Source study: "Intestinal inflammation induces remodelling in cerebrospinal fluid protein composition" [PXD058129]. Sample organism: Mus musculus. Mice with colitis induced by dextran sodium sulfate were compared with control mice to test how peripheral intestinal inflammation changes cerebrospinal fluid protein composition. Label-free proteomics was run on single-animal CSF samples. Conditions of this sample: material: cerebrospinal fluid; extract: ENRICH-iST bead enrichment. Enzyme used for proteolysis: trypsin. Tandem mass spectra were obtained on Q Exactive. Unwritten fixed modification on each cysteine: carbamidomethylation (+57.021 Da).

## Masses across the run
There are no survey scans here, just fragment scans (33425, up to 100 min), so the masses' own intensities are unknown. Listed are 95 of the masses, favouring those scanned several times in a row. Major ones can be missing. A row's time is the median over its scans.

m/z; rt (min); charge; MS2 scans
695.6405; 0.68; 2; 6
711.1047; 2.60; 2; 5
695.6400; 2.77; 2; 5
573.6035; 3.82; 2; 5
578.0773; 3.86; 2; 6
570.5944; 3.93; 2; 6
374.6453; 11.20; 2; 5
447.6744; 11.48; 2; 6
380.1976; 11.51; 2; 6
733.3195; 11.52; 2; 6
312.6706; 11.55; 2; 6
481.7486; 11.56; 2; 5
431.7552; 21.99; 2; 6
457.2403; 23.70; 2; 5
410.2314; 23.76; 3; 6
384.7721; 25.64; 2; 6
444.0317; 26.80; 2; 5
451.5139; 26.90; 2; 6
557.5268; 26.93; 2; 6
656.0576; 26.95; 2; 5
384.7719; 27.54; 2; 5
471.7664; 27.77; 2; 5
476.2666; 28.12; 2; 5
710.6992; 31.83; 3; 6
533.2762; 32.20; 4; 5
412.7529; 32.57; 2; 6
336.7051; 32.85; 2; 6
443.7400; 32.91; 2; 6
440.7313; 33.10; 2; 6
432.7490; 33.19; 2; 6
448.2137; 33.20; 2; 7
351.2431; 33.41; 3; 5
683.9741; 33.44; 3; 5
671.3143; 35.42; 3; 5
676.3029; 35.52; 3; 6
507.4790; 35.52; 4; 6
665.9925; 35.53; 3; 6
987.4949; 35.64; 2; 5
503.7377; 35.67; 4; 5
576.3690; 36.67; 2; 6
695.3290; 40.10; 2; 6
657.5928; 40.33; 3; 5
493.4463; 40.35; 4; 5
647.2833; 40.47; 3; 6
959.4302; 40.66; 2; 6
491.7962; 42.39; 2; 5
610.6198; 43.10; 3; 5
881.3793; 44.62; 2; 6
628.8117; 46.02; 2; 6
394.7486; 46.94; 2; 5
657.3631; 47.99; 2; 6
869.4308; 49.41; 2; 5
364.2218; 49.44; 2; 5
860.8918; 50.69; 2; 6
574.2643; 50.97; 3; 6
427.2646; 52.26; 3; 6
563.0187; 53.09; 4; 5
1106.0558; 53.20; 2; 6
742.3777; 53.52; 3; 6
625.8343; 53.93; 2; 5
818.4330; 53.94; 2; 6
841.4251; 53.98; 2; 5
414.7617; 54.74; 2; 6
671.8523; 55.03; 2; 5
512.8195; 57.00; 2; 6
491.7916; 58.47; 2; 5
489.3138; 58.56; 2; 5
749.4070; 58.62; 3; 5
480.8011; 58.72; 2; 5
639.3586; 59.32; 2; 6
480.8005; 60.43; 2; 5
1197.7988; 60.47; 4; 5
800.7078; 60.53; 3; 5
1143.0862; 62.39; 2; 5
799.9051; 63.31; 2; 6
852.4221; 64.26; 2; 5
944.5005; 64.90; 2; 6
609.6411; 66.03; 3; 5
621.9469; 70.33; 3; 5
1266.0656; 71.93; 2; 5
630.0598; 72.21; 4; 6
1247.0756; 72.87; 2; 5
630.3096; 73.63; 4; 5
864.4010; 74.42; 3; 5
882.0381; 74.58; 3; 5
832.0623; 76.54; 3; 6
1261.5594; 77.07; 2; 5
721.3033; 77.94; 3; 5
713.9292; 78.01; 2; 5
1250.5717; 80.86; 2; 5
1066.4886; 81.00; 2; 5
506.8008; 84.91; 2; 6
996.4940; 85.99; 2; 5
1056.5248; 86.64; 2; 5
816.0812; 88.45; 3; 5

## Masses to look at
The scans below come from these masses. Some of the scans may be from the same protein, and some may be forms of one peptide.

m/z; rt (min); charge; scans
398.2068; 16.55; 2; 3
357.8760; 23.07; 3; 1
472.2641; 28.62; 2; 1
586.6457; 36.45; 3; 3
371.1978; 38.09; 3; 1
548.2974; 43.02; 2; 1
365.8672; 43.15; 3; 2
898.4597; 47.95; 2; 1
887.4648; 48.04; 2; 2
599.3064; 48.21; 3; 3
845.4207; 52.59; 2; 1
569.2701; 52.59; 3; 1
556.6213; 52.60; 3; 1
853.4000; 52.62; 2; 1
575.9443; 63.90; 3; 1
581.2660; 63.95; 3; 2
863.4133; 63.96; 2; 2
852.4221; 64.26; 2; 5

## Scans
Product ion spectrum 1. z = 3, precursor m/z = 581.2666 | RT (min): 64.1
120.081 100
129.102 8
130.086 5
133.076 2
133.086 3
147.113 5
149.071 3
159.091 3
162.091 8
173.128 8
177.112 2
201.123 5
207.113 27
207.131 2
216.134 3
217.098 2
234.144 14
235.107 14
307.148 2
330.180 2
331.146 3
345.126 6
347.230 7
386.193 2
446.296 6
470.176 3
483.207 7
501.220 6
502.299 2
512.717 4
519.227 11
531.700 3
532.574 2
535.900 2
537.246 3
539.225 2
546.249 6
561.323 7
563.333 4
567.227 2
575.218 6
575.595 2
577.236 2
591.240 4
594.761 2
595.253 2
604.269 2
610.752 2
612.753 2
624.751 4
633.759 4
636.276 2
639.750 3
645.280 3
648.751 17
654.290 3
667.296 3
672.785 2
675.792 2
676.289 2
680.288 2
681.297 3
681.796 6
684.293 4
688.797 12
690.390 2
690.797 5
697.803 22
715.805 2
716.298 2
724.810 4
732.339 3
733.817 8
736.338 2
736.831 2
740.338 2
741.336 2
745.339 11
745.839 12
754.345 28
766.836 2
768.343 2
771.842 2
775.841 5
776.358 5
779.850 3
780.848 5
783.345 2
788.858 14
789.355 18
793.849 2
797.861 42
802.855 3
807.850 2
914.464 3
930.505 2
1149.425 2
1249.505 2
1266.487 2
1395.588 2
Best hit: FSISTDYSLEDVLSK, carrying a calcium ion in place of two protons (+37.947 Da) at an undetermined site
Assignment confidence: 0.90
Competing matches: -
Source protein: Serine protease inhibitor A3N (Serpina3n, Q91WP6)
Fragment annotation: y1 (147.113), y2 (234.144), y3 (347.230), y4 (446.296), y5 (561.323), y11++ (654.290), y12++ (697.803), y13++ (754.345), y14++ (797.861), b2 (235.107), y1-H2O (129.102), y1-NH3 (130.086), y2-H2O (216.134), y10-H2O++ (594.761), y10-NH3++ (595.253), y11-H2O++ (645.280), y12-H2O++ (688.797), y13-H2O++ (745.339), y13-NH3++ (745.839), y14-H2O++ (788.858), y14-NH3++ (789.355), b2-H2O (217.098), b3-H2O (330.180), a2 (207.113), precursor-NH3+++ (575.595), int(SI-CO) (173.128), int(SI) (201.123), immonium F (120.081)

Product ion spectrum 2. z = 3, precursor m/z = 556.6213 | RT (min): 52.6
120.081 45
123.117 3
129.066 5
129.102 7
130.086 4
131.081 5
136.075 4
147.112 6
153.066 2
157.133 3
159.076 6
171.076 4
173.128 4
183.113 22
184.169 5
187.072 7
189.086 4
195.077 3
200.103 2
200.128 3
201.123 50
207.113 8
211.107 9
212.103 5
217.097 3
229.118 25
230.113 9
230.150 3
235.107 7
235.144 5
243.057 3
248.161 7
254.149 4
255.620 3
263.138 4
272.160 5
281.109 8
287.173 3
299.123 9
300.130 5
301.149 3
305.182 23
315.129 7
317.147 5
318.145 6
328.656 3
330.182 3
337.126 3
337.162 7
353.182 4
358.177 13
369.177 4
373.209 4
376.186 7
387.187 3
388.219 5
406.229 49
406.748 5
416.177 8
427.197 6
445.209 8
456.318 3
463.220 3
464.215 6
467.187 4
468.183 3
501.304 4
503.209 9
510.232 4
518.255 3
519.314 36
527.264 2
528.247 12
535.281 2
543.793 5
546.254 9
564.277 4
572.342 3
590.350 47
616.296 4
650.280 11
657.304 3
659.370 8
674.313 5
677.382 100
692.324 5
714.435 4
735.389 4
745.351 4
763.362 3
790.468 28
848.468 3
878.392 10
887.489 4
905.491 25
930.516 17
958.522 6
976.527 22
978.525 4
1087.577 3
Best hit: EVFSTQADLSAITGTK
Assignment confidence: 0.99
Competing matches: -
Source protein: Serine protease inhibitor A3N (Serpina3n, Q91WP6) (or a close relative)
Fragment annotation: y1 (147.112), y2 (248.161), y3 (305.182), y4 (406.229), y5 (519.314), y6 (590.350), y7 (677.382), y8 (790.468), y9 (905.491), y10 (976.527), b2 (229.118), b3 (376.186), b4 (463.220), b6 (692.324), b7 (763.362), b8 (878.392), y1-H2O (129.102), y1-NH3 (130.086), y2-H2O (230.150), y3-H2O (287.173), y4-H2O (388.219), y5-H2O (501.304), y6-H2O (572.342), y7-H2O (659.370), y9-H2O (887.489), y10-H2O (958.522), y11-H2O++ (543.793), b2-H2O (211.107), b3-H2O (358.177), b4-H2O (445.209), b5-H2O (546.254), b6-H2O (674.313), b7-H2O (745.351), a2 (201.123), int(SA-CO) (131.081), int(SA) (159.076), int(ST-H2O) (171.076), int(AD) (187.072), int(ST) (189.086), int(QA) (200.103), int(FS-CO) (207.113), int(TQ-H2O) (212.103), int(FS-H2O) (217.097), int(TQ) (230.113), int(FS) (235.107), int(LSA-H2O) (254.149), int(LSA) (272.160), int(TQA) (301.149), int(QAD) (315.129), int(STQ) (317.147), int(SAIT) (373.209), int(ADLS) (387.187), int(TQAD) (416.177), int(FSTQ) (464.215), immonium F (120.081)

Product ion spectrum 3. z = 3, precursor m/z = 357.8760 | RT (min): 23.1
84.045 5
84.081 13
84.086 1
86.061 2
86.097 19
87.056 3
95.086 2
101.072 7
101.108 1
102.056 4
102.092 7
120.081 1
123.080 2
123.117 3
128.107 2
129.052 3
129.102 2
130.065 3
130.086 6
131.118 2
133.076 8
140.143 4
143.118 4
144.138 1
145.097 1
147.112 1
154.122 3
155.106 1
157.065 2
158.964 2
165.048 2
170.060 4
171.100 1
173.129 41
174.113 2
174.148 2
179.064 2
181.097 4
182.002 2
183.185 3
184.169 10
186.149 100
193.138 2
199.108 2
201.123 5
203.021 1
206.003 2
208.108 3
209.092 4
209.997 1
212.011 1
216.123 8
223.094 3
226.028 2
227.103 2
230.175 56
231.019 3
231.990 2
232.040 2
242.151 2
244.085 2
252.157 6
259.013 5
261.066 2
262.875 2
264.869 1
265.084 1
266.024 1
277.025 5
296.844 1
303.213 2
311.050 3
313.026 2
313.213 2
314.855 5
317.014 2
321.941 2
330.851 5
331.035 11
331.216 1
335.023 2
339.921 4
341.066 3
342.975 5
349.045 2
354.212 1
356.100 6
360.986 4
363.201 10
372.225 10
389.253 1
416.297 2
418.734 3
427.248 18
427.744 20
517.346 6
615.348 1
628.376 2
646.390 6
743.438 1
Best hit: SLQPETLRK
Assignment confidence: 0.99
Competing matches: -
Source protein: Serine protease inhibitor A3N (Serpina3n, Q91WP6) (or a close relative)
Fragment annotation: y1 (147.112), y2 (303.213), y3 (416.297), y4 (517.346), y5 (646.390), y6 (743.438), y6++ (372.225), b2 (201.123), y1-H2O (129.102), y1-NH3 (130.086), y5-H2O (628.376), y7-H2O++ (427.248), y7-NH3++ (427.744), a2 (173.129), immonium E-H2O (84.045), immonium K-NH3 (84.081), immonium L/I (86.097), immonium Q (101.072), immonium K (101.108), immonium E (102.056)

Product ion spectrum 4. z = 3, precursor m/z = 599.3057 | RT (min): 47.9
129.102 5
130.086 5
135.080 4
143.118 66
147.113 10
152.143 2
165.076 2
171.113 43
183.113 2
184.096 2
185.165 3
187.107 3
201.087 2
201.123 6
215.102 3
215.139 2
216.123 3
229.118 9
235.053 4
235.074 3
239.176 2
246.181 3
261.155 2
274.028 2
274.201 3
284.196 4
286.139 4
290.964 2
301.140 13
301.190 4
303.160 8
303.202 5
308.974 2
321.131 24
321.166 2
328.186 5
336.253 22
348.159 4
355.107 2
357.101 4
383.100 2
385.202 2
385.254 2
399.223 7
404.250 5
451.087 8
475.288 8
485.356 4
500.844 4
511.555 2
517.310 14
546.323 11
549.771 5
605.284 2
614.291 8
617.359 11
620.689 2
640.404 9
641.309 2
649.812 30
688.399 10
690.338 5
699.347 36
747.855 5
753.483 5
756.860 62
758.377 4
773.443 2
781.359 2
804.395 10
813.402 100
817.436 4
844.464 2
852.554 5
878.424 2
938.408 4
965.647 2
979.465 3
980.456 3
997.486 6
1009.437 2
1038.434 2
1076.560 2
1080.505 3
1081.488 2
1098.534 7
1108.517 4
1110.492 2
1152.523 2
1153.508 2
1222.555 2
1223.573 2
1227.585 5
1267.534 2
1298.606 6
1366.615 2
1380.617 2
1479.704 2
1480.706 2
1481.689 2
Best hit: unknown

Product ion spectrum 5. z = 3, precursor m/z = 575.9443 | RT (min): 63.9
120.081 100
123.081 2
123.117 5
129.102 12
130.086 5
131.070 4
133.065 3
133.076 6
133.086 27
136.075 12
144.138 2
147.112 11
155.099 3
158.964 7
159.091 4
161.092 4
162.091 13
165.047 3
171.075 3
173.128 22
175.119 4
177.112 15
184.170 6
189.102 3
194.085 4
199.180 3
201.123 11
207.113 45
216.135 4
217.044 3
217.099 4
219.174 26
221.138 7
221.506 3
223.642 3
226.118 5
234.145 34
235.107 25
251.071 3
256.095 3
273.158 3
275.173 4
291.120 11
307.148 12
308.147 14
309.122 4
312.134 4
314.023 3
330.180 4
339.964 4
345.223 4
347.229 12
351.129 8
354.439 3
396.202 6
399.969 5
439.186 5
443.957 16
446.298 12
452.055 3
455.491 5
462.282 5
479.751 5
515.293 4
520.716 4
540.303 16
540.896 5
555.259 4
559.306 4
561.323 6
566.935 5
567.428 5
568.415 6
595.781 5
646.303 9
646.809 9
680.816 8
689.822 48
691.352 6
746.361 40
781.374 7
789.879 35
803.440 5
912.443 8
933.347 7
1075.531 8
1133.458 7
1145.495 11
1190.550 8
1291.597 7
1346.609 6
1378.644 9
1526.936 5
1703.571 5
Relative to scan 1, this peptide measures about 15.97 Da lighter. The peaks in common include that scan's b2, y1, y2, y3, y4 and y5. Moved by the same mass, divided by the ion's charge: that scan's y11++ to 646.303, y12++ to 689.822, y13++ to 746.361, y14++ to 789.879.
Best hit: FSISTDYSLEDVLSK and a sodium ion in place of a proton (+21.982 Da), position not fixed by the fragments
Assignment confidence: 0.90
Competing matches: -
Source protein: Serine protease inhibitor A3N (Serpina3n, Q91WP6)
Fragment annotation: y1 (147.112), y2 (234.145), y3 (347.229), y4 (446.298), y5 (561.323), y9 (1075.531), y10 (1190.550), y10++ (595.781), y11 (1291.597), y11++ (646.303), y12 (1378.644), y12++ (689.822), y13++ (746.361), y14++ (789.879), b2 (235.107), y1-H2O (129.102), y1-NH3 (130.086), y2-H2O (216.135), y12-H2O++ (680.816), y14-NH3++ (781.374), b2-H2O (217.099), b3-H2O (330.180), a2 (207.113), int(SI-CO) (173.128), int(SI) (201.123), immonium F (120.081), immonium Y (136.075), y11++ isotope (646.809)

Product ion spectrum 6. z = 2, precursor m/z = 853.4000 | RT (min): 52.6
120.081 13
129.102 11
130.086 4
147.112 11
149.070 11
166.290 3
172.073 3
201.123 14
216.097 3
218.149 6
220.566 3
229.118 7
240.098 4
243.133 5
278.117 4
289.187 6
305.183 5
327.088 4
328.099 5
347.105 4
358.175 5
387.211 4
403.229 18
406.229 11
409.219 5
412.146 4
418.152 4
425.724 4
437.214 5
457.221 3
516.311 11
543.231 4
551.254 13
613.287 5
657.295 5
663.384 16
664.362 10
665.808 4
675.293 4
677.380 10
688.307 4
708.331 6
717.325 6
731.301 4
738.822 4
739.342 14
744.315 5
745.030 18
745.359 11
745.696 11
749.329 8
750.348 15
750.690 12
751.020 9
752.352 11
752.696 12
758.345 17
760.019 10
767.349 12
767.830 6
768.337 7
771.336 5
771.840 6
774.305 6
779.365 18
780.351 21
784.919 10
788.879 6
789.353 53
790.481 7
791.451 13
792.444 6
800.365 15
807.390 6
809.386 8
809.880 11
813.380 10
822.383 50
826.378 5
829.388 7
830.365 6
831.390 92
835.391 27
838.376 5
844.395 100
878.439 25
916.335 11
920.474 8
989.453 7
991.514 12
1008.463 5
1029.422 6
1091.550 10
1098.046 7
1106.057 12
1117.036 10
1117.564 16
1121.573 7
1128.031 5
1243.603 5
Compared with scan 2, this peptide measures about 37.94 Da heavier. Recurring here: scan 2's b2, y1, y3, y4, y7 and y8. Moved by the same mass: that scan's b8 to 916.335.
Best hit: EVFSTQADLSAITGTK with a calcium ion in place of two protons (+37.947 Da) (unlocalised)
Assignment confidence: 0.90
Competing matches: -
Source protein: Serine protease inhibitor A3N (Serpina3n, Q91WP6) (or a close relative)
Fragment annotation: y1 (147.112), y3 (305.183), y4 (406.229), y7 (677.380), y8 (790.481), y12 (1243.603), y13++ (665.808), y14++ (739.342), y15++ (788.879), b2 (229.118), b8 (916.335), b9 (1029.422), y1-H2O (129.102), y1-NH3 (130.086), y12-H2O++ (613.287), y13-NH3++ (657.295), b3-H2O (358.175), b6-NH3 (675.293), b7-H2O (745.359), a2 (201.123), precursor-H2O++ (844.395), immonium F (120.081)

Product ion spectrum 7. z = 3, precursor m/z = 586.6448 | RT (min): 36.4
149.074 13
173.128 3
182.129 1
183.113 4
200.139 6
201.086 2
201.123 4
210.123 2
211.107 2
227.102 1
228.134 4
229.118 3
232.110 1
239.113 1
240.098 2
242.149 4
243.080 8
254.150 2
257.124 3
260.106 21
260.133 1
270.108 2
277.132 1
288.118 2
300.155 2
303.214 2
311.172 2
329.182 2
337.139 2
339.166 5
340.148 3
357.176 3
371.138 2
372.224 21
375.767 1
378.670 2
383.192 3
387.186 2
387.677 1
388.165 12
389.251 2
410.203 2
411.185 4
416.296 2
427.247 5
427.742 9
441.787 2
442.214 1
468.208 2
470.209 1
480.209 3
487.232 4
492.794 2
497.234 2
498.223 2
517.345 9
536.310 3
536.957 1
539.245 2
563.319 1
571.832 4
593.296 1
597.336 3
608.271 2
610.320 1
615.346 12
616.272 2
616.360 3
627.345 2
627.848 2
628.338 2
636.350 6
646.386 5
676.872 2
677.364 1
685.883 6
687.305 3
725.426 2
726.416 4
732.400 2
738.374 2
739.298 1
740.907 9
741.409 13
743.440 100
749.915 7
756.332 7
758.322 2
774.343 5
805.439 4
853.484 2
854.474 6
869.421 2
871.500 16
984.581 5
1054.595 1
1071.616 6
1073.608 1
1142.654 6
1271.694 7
Against scan 3, this peptide measures about 686.31 Da heavier. Recurring here: that scan's y2, y3, y4, y5, y6 and y6++.
Best hit: MQQVEASLQPETLRK
Assignment confidence: 0.99
Competing matches: -
Source protein: Serine protease inhibitor A3N (Serpina3n, Q91WP6) (or a close relative)
Fragment annotation: y2 (303.214), y3 (416.296), y4 (517.345), y5 (646.386), y6 (743.440), y6++ (372.224), y7 (871.500), y8 (984.581), y8++ (492.794), y9 (1071.616), y9++ (536.310), y10 (1142.654), y10++ (571.832), y11 (1271.694), y11++ (636.350), y12++ (685.883), y13++ (749.915), b2 (260.106), b3 (388.165), b4 (487.232), b5 (616.272), b6 (687.305), b7 (774.343), y3-NH3++ (200.139), y6-H2O (725.426), y6-NH3 (726.416), y7-H2O (853.484), y7-NH3 (854.474), y7-H2O++ (427.247), y7-NH3++ (427.742), y9-NH3 (1054.595), y10-NH3++ (563.319), y11-H2O++ (627.345), y12-H2O++ (676.872), y12-NH3++ (677.364), y13-H2O++ (740.907), y13-NH3++ (741.409), y14-NH3++ (805.439), b2-NH3 (243.080), b3-NH3 (371.138), b4-NH3 (470.209), b7-H2O (756.332), b8-H2O (869.421), a2 (232.110), int(SL-CO) (173.128), int(SL-H2O) (183.113), int(EA) (201.086), int(SL) (201.123), int(VE-H2O) (211.107), int(PE) (227.102), int(QV) (228.134), int(VE) (229.118), int(LQ) (242.149), int(QQ) (257.124), int(EAS-H2O) (270.108), int(EAS) (288.118), int(VEA) (300.155), int(SLQ-H2O) (311.172), int(SLQ) (329.182), int(QVE-H2O) (339.166), int(QVE) (357.176), int(VEAS) (387.186), int(PETLR) (597.336), y11-H2O++ isotope (627.848)

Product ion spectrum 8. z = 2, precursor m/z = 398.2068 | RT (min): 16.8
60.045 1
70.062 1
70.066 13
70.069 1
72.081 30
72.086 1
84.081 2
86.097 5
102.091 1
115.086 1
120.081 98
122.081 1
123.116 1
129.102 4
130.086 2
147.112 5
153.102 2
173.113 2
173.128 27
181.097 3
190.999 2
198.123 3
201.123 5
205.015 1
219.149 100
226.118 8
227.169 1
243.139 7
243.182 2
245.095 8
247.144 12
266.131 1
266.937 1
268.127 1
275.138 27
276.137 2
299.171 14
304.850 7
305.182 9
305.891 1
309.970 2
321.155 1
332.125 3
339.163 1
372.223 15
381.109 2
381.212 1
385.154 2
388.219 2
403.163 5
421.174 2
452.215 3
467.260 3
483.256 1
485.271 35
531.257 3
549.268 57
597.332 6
Best hit: FVPM[+15.9949]SAK
Assignment confidence: 0.95
Competing matches: -
Source protein: Serine protease inhibitor A3N (Serpina3n, Q91WP6)
Fragment annotation: y1 (147.112), y3 (305.182), y4 (452.215), y5 (549.268), y5++ (275.138), b2 (247.144), y1-H2O (129.102), y1-NH3 (130.086), y2-NH3 (201.123), y4-CH4SO (388.219), y5-CH4SO (485.271), y5-H2O (531.257), y5-CH4SO++ (243.139), y5-H2O++ (266.131), a2 (219.149), int(PM[+15.9949]) (245.095), int(PM[+15.9949]S) (332.125), int(PM[+15.9949]SA) (403.163), immonium S (60.045), immonium P (70.066), immonium V (72.081), immonium K-NH3 (84.081), immonium F (120.081)

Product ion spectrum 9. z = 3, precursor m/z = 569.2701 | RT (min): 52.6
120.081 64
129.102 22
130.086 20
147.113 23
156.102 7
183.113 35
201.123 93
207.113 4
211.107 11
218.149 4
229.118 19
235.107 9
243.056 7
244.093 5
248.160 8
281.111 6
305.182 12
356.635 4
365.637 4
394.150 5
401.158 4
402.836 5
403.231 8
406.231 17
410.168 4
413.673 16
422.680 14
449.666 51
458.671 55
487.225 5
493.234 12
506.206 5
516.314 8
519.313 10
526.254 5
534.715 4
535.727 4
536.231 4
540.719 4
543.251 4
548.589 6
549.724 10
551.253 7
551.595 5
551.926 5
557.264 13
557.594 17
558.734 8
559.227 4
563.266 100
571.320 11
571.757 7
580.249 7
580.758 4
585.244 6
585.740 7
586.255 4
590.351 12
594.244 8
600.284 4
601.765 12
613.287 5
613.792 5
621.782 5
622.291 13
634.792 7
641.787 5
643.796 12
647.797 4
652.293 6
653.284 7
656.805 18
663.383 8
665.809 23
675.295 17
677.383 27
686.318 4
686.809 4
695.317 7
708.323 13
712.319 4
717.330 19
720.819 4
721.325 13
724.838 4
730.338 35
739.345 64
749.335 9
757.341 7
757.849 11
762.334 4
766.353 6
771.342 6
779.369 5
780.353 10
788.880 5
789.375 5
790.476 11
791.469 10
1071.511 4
The same neutral mass as scan 6, at another charge and at about the same time. Recurring here: scan 6's b2, y1, y3, y4, y7, y13++, y14++ and y15++.
Best hit: EVFSTQADLSAITGTK with a calcium ion in place of two protons (+37.947 Da) (unlocalised)
Assignment confidence: 0.90
Competing matches: -
Source protein: Serine protease inhibitor A3N (Serpina3n, Q91WP6) (or a close relative)
Fragment annotation: y1 (147.113), y2 (248.160), y3 (305.182), y4 (406.231), y5 (519.313), y6 (590.351), y7 (677.383), y12++ (622.291), y13++ (665.809), y14++ (739.345), y14+++ (493.234), y15++ (788.880), y15+++ (526.254), b2 (229.118), y1-H2O (129.102), y1-NH3 (130.086), y12-H2O++ (613.287), y13-H2O++ (656.805), y14-H2O++ (730.338), b2-H2O (211.107), b6-NH3 (675.295), a2 (201.123), precursor-H2O+++ (563.266), int(FS-CO) (207.113), int(FS) (235.107), immonium F (120.081), y12-H2O++ isotope (613.792), y15++ isotope (789.375)

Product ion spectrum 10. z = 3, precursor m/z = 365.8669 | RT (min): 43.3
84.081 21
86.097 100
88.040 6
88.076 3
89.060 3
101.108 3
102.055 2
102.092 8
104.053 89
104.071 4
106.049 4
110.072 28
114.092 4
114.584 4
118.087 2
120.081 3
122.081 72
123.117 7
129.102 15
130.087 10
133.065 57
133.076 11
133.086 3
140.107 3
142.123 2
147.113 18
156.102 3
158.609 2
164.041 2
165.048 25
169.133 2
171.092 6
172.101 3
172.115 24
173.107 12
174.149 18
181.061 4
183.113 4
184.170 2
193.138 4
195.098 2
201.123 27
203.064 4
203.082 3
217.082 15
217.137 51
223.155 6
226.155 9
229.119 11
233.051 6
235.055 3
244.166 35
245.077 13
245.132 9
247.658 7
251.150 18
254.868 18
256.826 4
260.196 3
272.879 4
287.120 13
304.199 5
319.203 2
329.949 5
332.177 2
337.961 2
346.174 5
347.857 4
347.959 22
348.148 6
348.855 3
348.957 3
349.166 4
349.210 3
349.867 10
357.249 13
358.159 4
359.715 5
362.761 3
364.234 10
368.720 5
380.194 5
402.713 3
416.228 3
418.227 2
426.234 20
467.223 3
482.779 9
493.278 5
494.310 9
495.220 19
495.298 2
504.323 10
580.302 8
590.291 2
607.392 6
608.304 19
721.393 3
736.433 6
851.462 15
Best hit: MIDELHLPK
Assignment confidence: 0.99
Competing matches: -
Source protein: Serine protease inhibitor A3N (Serpina3n, Q91WP6)
Fragment annotation: y1 (147.113), y2 (244.166), y3 (357.249), y4 (494.310), y4++ (247.658), y5 (607.392), y5++ (304.199), y6 (736.433), y6++ (368.720), y7 (851.462), y7++ (426.234), y8++ (482.779), b2 (245.132), y1-H2O (129.102), y1-NH3 (130.087), y2-H2O (226.155), y6-H2O++ (359.715), a2 (217.137), int(IDE) (358.159), int(LHL) (364.234), int(ELH) (380.194), int(ELHL) (493.278), int(DELH) (495.220), immonium K-NH3 (84.081), immonium L/I (86.097), immonium D (88.040), immonium K (101.108), immonium E (102.055), immonium M (104.053), immonium H (110.072)

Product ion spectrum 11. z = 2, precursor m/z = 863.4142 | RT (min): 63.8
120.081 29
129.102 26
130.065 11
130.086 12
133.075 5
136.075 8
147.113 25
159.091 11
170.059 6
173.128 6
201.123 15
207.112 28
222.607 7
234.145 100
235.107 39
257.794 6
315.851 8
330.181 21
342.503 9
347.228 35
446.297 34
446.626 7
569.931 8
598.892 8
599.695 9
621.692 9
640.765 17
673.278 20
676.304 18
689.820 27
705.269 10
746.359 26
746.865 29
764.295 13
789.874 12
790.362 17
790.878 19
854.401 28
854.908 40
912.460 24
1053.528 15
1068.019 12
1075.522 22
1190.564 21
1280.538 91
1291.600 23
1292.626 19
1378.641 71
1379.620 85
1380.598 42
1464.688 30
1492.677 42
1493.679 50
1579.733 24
Same neutral mass as scan 5, at another charge and at about the same time. Recurring here: scan 5's y4, y9, y10, y11, y12, y12++, y13++ and y14++.
Best hit: FSISTDYSLEDVLSK, carrying a sodium ion in place of a proton (+21.982 Da) at an undetermined site
Assignment confidence: 0.90
Competing matches: -
Source protein: Serine protease inhibitor A3N (Serpina3n, Q91WP6)
Fragment annotation: y1 (147.113), y2 (234.145), y3 (347.228), y4 (446.297), y8 (912.460), y9 (1075.522), y10 (1190.564), y11 (1291.600), y12 (1378.641), y12++ (689.820), y13++ (746.359), y14++ (789.874), b2 (235.107), b11 (1280.538), b12 (1379.620), b13 (1492.677), b14 (1579.733), y1-H2O (129.102), y1-NH3 (130.086), b3-H2O (330.181), a2 (207.112), a13 (1464.688), precursor-H2O++ (854.401), precursor-NH3++ (854.908), int(SI-CO) (173.128), int(SI) (201.123), immonium F (120.081), immonium Y (136.075), y13++ isotope (746.865), b13 isotope (1493.679)

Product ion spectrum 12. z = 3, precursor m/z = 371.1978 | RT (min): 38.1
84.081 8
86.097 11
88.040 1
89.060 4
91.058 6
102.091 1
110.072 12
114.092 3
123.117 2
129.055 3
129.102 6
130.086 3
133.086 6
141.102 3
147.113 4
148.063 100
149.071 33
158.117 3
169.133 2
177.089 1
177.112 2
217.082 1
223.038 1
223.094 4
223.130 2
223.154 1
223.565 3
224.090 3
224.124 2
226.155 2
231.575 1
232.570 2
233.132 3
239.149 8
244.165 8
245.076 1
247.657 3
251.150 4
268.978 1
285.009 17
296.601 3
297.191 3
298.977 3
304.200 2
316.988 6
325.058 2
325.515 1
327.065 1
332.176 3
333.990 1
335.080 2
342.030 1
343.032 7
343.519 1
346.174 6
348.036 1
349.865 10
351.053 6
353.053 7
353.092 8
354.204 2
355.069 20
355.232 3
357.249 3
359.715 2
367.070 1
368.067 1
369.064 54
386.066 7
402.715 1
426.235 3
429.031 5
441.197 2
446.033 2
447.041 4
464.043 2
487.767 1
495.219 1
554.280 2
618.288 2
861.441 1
Compared with scan 10, this peptide measures about 15.99 Da heavier. Recurring here: that scan's y1, y2, y3, y4++, y5++ and y7++.
Best hit: M[+15.9949]IDELHLPK
Assignment confidence: 0.90
Competing matches: -
Source protein: Serine protease inhibitor A3N (Serpina3n, Q91WP6)
Fragment annotation: y1 (147.113), y2 (244.165), y3 (357.249), y4++ (247.657), y5++ (304.200), y7++ (426.235), y1-H2O (129.102), y1-NH3 (130.086), y2-H2O (226.155), y6-H2O++ (359.715), b4-CH4SO (441.197), b5-CH4SO (554.280), a2 (233.132), precursor-CH4SO+++ (349.865), immonium K-NH3 (84.081), immonium L/I (86.097), immonium D (88.040), immonium H (110.072)

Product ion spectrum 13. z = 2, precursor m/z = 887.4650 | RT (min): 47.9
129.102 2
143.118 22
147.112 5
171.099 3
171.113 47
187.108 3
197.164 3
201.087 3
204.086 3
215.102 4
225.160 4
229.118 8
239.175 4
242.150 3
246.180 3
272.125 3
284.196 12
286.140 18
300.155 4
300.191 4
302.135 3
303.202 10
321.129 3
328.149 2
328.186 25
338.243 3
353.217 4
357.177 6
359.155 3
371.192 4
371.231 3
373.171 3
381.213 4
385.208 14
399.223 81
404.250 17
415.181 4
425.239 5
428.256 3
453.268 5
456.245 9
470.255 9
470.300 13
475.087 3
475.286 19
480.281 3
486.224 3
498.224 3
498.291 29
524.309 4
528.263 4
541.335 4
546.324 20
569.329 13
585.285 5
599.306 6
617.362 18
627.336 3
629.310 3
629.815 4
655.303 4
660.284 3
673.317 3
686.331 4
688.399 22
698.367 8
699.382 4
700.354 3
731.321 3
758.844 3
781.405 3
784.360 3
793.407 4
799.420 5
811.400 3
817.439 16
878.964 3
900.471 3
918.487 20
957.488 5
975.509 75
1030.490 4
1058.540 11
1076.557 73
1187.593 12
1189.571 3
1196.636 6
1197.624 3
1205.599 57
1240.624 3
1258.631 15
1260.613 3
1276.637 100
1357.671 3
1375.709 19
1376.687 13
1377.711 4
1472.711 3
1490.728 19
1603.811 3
Best hit: AVLDVAETGTEAAAATGVK
Assignment confidence: 0.99
Competing matches: -
Source protein: Serine protease inhibitor A3N (Serpina3n, Q91WP6)
Fragment annotation: y1 (147.112), y2 (246.180), y3 (303.202), y4 (404.250), y5 (475.286), y6 (546.324), y7 (617.362), y8 (688.399), y9 (817.439), y10 (918.487), y11 (975.509), y12 (1076.557), y13 (1205.599), y14 (1276.637), y15 (1375.709), y16 (1490.728), y17 (1603.811), b2 (171.113), b3 (284.196), b4 (399.223), b5 (498.291), b6 (569.329), b7 (698.367), b8 (799.420), b10 (957.488), y1-H2O (129.102), y10-H2O (900.471), y12-H2O (1058.540), y13-H2O (1187.593), y14-H2O (1258.631), y14-H2O++ (629.815), y16-H2O (1472.711), y17-H2O++ (793.407), b4-H2O (381.213), b5-H2O (480.281), b8-H2O (781.405), a2 (143.118), a4 (371.231), a5 (470.300), a6 (541.335), int(DV-CO) (187.108), int(AE) (201.087), int(DV) (215.102), int(LD) (229.118), int(EAA) (272.125), int(DVA) (286.140), int(VAE) (300.155), int(AET) (302.135), int(VLD) (328.186), int(AETG) (359.155), int(TEAA) (373.171), int(DVAE) (415.181)

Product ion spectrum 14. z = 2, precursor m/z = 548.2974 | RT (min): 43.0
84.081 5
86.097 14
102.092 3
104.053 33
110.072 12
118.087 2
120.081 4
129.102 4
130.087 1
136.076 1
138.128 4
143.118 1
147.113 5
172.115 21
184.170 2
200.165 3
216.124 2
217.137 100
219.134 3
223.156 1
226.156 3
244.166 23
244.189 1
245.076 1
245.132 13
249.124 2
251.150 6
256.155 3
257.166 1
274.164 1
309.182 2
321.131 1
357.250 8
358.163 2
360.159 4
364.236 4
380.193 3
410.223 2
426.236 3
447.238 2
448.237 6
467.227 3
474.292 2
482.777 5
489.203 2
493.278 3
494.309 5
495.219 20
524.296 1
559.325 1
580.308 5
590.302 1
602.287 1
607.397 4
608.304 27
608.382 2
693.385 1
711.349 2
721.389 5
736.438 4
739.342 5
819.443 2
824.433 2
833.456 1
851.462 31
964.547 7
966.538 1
The same neutral mass as scan 10, at another charge and at about the same time. Recurring here: that scan's y2, y3, y4, y5, y6, y7, y7++ and y8++.
Best hit: MIDELHLPK
Assignment confidence: 0.99
Competing matches: -
Source protein: Serine protease inhibitor A3N (Serpina3n, Q91WP6)
Fragment annotation: y1 (147.113), y2 (244.166), y3 (357.250), y4 (494.309), y5 (607.397), y6 (736.438), y7 (851.462), y7++ (426.236), y8 (964.547), y8++ (482.777), b2 (245.132), b3 (360.159), b4 (489.203), b5 (602.287), b6 (739.342), y1-H2O (129.102), y1-NH3 (130.087), y2-H2O (226.156), y7-H2O (833.456), a2 (217.137), a6 (711.349), int(LH-CO) (223.156), int(DE) (245.076), int(LH) (251.150), int(IDE) (358.163), int(LHL) (364.236), int(ELH) (380.193), int(ELHL) (493.278), int(DELH) (495.219), immonium K-NH3 (84.081), immonium L/I (86.097), immonium M (104.053), immonium H (110.072)

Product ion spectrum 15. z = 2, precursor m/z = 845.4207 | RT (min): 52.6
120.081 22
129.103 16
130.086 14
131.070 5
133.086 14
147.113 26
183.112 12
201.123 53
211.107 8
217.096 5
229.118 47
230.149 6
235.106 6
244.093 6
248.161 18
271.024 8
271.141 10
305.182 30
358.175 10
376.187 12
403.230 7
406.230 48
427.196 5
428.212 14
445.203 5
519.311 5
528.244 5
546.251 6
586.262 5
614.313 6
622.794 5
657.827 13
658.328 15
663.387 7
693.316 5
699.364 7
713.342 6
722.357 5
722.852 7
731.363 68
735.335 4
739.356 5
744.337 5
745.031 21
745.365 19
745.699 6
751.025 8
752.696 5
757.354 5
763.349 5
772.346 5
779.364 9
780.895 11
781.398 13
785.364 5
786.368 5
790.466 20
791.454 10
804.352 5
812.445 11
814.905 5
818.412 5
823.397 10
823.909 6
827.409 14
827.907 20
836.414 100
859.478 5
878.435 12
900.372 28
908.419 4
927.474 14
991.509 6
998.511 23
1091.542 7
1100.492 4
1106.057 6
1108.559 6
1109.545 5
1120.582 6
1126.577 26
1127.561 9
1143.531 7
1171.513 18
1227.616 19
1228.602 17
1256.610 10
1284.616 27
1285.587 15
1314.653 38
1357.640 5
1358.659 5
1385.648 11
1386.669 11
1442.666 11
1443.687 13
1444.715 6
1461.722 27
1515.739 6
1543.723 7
Against scan 2, this peptide measures about 21.98 Da heavier. Shared peaks include scan 2's b2, b3, y1, y2, y3, y4, y5 and y8. Shifted by that mass: scan 2's b8 to 900.372, y9 to 927.474, y10 to 998.511.
Best hit: EVFSTQADLSAITGTK, carrying a sodium ion in place of a proton (+21.982 Da) at an undetermined site
Assignment confidence: 0.90
Competing matches: -
Source protein: Serine protease inhibitor A3N (Serpina3n, Q91WP6) (or a close relative)
Fragment annotation: y1 (147.113), y2 (248.161), y3 (305.182), y4 (406.230), y5 (519.311), y8 (790.466), y9 (927.474), y10 (998.511), y11 (1126.577), y12 (1227.616), y12++ (614.313), y13 (1314.653), y13++ (657.827), y14 (1461.722), y14++ (731.363), y15++ (780.895), b2 (229.118), b3 (376.187), b8 (900.372), b10 (1100.492), b11 (1171.513), b12 (1284.616), b13 (1385.648), b14 (1442.666), b15 (1543.723), y1-H2O (129.103), y1-NH3 (130.086), y2-H2O (230.149), y11-H2O (1108.559), y11-NH3 (1109.545), y14-H2O++ (722.357), y14-NH3++ (722.852), b2-H2O (211.107), b3-H2O (358.175), b4-H2O (445.203), b5-H2O (546.251), a2 (201.123), a11 (1143.531), a12 (1256.610), a15 (1515.739), precursor-H2O++ (836.414), int(FS-H2O) (217.096), int(FS) (235.106), immonium F (120.081), y13++ isotope (658.328), y15++ isotope (781.398)

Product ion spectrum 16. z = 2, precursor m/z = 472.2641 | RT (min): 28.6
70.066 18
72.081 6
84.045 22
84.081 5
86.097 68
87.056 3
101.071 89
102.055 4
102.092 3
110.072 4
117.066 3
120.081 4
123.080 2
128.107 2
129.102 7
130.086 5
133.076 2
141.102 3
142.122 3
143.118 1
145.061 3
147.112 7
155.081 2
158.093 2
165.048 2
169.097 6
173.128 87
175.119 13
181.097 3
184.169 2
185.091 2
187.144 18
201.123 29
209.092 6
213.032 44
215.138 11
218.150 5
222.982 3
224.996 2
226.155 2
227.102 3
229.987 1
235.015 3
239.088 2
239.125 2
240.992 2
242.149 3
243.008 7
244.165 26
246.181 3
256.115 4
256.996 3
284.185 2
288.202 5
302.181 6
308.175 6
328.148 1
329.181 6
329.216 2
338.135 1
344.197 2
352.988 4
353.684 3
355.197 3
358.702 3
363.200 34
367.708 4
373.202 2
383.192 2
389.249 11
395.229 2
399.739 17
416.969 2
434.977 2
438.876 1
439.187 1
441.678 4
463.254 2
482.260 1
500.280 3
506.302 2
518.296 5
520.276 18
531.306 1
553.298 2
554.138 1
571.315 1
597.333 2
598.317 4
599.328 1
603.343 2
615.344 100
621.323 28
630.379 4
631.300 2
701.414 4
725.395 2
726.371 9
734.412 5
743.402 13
Relative to scan 3, the neutral mass is about 128.09 Da lighter. The peaks in common include scan 3's b2. Moved by the same mass: scan 3's y2 to 175.119 (y1 here), y3 to 288.202 (y2 here), y4 to 389.249 (y3 here), y5 to 518.296 (y4 here), y6 to 615.344 (y5 here).
Best hit: SLQPETLR
Assignment confidence: 0.99
Competing matches: -
Source protein: Serine protease inhibitor A3N (Serpina3n, Q91WP6) (or a close relative)
Fragment annotation: y1 (175.119), y2 (288.202), y3 (389.249), y4 (518.296), y5 (615.344), y5++ (308.175), y6 (743.402), b2 (201.123), b3 (329.181), y1-NH3 (158.093), y4-H2O (500.280), y5-H2O (597.333), y5-NH3 (598.317), y6-H2O (725.395), y6-NH3 (726.371), y6-H2O++ (363.200), a2 (173.128), precursor-H2O++ (463.254), int(TL-CO) (187.144), int(PE-H2O) (209.092), int(TL) (215.138), int(PE) (227.102), int(LQ) (242.149), int(PET) (328.148), immonium P (70.066), immonium E-H2O (84.045), immonium L/I (86.097), immonium Q (101.071), immonium E (102.055)

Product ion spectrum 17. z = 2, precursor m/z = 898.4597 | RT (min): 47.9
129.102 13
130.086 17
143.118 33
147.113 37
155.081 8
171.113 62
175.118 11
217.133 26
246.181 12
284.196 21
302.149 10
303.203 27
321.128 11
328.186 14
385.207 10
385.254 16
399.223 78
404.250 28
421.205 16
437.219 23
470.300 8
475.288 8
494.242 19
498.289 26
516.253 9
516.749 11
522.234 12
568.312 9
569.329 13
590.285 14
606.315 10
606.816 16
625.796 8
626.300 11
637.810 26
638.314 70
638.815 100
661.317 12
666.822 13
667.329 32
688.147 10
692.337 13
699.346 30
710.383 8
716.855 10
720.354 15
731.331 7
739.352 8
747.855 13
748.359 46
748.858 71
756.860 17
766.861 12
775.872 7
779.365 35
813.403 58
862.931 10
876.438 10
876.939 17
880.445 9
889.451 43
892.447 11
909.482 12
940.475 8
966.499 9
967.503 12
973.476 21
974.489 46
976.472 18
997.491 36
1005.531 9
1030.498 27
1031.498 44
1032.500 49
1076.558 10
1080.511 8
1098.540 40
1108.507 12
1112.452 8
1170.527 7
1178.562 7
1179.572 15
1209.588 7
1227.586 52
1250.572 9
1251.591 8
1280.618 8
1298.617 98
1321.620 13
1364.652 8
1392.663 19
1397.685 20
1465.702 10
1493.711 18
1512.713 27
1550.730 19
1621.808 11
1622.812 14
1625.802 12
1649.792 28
Relative to scan 13, the neutral mass is about 21.99 Da heavier. Recurring here: scan 13's b4, b5, b6, y1, y2, y3, y4 and y5. Moved by the same mass: scan 13's y10 to 940.475, y11 to 997.491, y12 to 1098.540, y13 to 1227.586, y14 to 1298.617.
Best hit: AVLDVAETGTEAAAATGVK + a sodium ion in place of a proton (+21.982 Da) (site open)
Assignment confidence: 0.90
Competing matches: -
Source protein: Serine protease inhibitor A3N (Serpina3n, Q91WP6)
Fragment annotation: y1 (147.113), y2 (246.181), y3 (303.203), y4 (404.250), y5 (475.288), y10 (940.475), y11 (997.491), y12 (1098.540), y13 (1227.586), y14 (1298.617), y15 (1397.685), y15++ (699.346), y16 (1512.713), y16++ (756.860), y17 (1625.802), y17++ (813.403), y18++ (862.931), b2 (171.113), b3 (284.196), b4 (399.223), b5 (498.289), b6 (569.329), b11 (1108.507), b14 (1321.620), b15 (1392.663), b16 (1493.711), b17 (1550.730), b18 (1649.792), y1-H2O (129.102), y1-NH3 (130.086), y14-H2O (1280.618), y16-H2O++ (747.855), a2 (143.118), a5 (470.300), a11 (1080.511), a18 (1621.808), precursor-H2O++ (889.451), int(VLD) (328.186), a18 isotope (1622.812)

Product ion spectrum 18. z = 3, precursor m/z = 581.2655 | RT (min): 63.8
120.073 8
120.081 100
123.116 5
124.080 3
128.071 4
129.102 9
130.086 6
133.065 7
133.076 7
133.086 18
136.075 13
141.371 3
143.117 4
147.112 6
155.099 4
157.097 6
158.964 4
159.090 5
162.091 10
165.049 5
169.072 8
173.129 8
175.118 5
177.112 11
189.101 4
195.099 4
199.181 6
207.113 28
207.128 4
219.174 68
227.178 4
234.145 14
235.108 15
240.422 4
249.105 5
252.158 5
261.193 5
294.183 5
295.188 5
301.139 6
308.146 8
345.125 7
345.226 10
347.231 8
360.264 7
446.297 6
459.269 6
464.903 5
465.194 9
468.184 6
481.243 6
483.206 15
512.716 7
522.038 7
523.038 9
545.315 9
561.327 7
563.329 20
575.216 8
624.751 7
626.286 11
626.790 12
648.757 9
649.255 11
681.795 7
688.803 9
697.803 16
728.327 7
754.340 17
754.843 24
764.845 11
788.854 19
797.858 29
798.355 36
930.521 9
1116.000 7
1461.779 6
Same precursor as scan 1 and at about the same time. A modification may sit on another residue here, which would move the fragments between the two sites. Recurring here: that scan's y1, y2, y3, y4, y5, y12++, y13++ and y14++.
Best hit: FSISTDYSLEDVLSK, carrying a calcium ion in place of two protons (+37.947 Da) at an undetermined site
Assignment confidence: 0.90
Competing matches: -
Source protein: Serine protease inhibitor A3N (Serpina3n, Q91WP6)
Fragment annotation: y1 (147.112), y2 (234.145), y3 (347.231), y4 (446.297), y5 (561.327), y6 (728.327), y12++ (697.803), y13++ (754.340), y14++ (797.858), b2 (235.108), y1-H2O (129.102), y1-NH3 (130.086), y12-H2O++ (688.803), y14-H2O++ (788.854), a2 (207.113), immonium F (120.081), immonium Y (136.075), y13++ isotope (754.843), y14++ isotope (798.355)

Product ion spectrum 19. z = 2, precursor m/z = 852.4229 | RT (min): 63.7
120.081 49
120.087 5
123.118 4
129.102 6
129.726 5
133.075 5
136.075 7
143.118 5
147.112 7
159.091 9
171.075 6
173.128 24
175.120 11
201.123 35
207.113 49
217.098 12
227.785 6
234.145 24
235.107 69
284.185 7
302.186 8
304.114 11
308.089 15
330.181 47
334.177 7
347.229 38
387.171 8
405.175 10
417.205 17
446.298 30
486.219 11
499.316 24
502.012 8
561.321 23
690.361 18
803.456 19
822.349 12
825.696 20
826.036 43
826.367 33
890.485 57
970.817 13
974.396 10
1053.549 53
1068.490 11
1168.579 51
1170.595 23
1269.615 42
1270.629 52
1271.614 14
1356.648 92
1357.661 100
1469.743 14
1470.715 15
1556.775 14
Against scan 5, this peptide measures about 21.98 Da lighter. Recurring here: scan 5's b2, y1, y2, y3, y4 and y5. Moved by the same mass: scan 5's y9 to 1053.549, y10 to 1168.579, y11 to 1269.615, y12 to 1356.648.
Best hit: FSISTDYSLEDVLSK
Assignment confidence: 0.99
Competing matches: -
Source protein: Serine protease inhibitor A3N (Serpina3n, Q91WP6)
Fragment annotation: y1 (147.112), y2 (234.145), y3 (347.229), y4 (446.298), y5 (561.321), y6 (690.361), y7 (803.456), y8 (890.485), y9 (1053.549), y10 (1168.579), y11 (1269.615), y12 (1356.648), y13 (1469.743), y14 (1556.775), b2 (235.107), b13 (1470.715), y1-H2O (129.102), b2-H2O (217.098), b3-H2O (330.181), a2 (207.113), int(SI-CO) (173.128), int(SI) (201.123), int(STD) (304.114), immonium F (120.081), immonium Y (136.075), y11 isotope (1270.629), y12 isotope (1357.661)

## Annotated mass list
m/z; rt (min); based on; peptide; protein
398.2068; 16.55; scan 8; FVPM[+15.9949]SAK; Serpina3n
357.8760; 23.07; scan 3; SLQPETLRK; Serpina3n (or a close relative)
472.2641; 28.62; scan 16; SLQPETLR; Serpina3n (or a close relative)
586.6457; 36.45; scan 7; MQQVEASLQPETLRK; Serpina3n (or a close relative)
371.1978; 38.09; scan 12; M[+15.9949]IDELHLPK; Serpina3n
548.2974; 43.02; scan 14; MIDELHLPK; Serpina3n
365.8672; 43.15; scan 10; MIDELHLPK; Serpina3n
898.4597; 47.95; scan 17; AVLDVAETGTEAAAATGVK, carrying a sodium ion in place of a proton (+21.982 Da) at an undetermined site; Serpina3n
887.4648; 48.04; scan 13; AVLDVAETGTEAAAATGVK; Serpina3n
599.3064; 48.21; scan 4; unknown; -
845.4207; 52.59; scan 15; EVFSTQADLSAITGTK with a sodium ion in place of a proton (+21.982 Da) (unlocalised); Serpina3n (or a close relative)
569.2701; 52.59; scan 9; EVFSTQADLSAITGTK, carrying a calcium ion in place of two protons (+37.947 Da) at an undetermined site; Serpina3n (or a close relative)
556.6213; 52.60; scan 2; EVFSTQADLSAITGTK; Serpina3n (or a close relative)
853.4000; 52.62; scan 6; EVFSTQADLSAITGTK + a calcium ion in place of two protons (+37.947 Da) (site open); Serpina3n (or a close relative)
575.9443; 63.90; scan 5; FSISTDYSLEDVLSK, carrying a sodium ion in place of a proton (+21.982 Da) at an undetermined site; Serpina3n
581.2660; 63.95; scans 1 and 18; FSISTDYSLEDVLSK plus a calcium ion in place of two protons (+37.947 Da), site not determined; Serpina3n
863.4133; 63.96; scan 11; FSISTDYSLEDVLSK with a sodium ion in place of a proton (+21.982 Da) (unlocalised); Serpina3n
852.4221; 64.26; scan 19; FSISTDYSLEDVLSK; Serpina3n

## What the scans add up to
- Scans 1, 2, 3, 5, 6, 7, 8, 9, 10, 11, 12, 13, 14, 15, 16, 17, 18 and 19: 8 peptides of Serine protease inhibitor A3N (Serpina3n, Q91WP6). These scans cover residues 282-296, 305-328, 333-348 and 359-384 of its 418 residues. 4 of the peptides could also come from a close relative.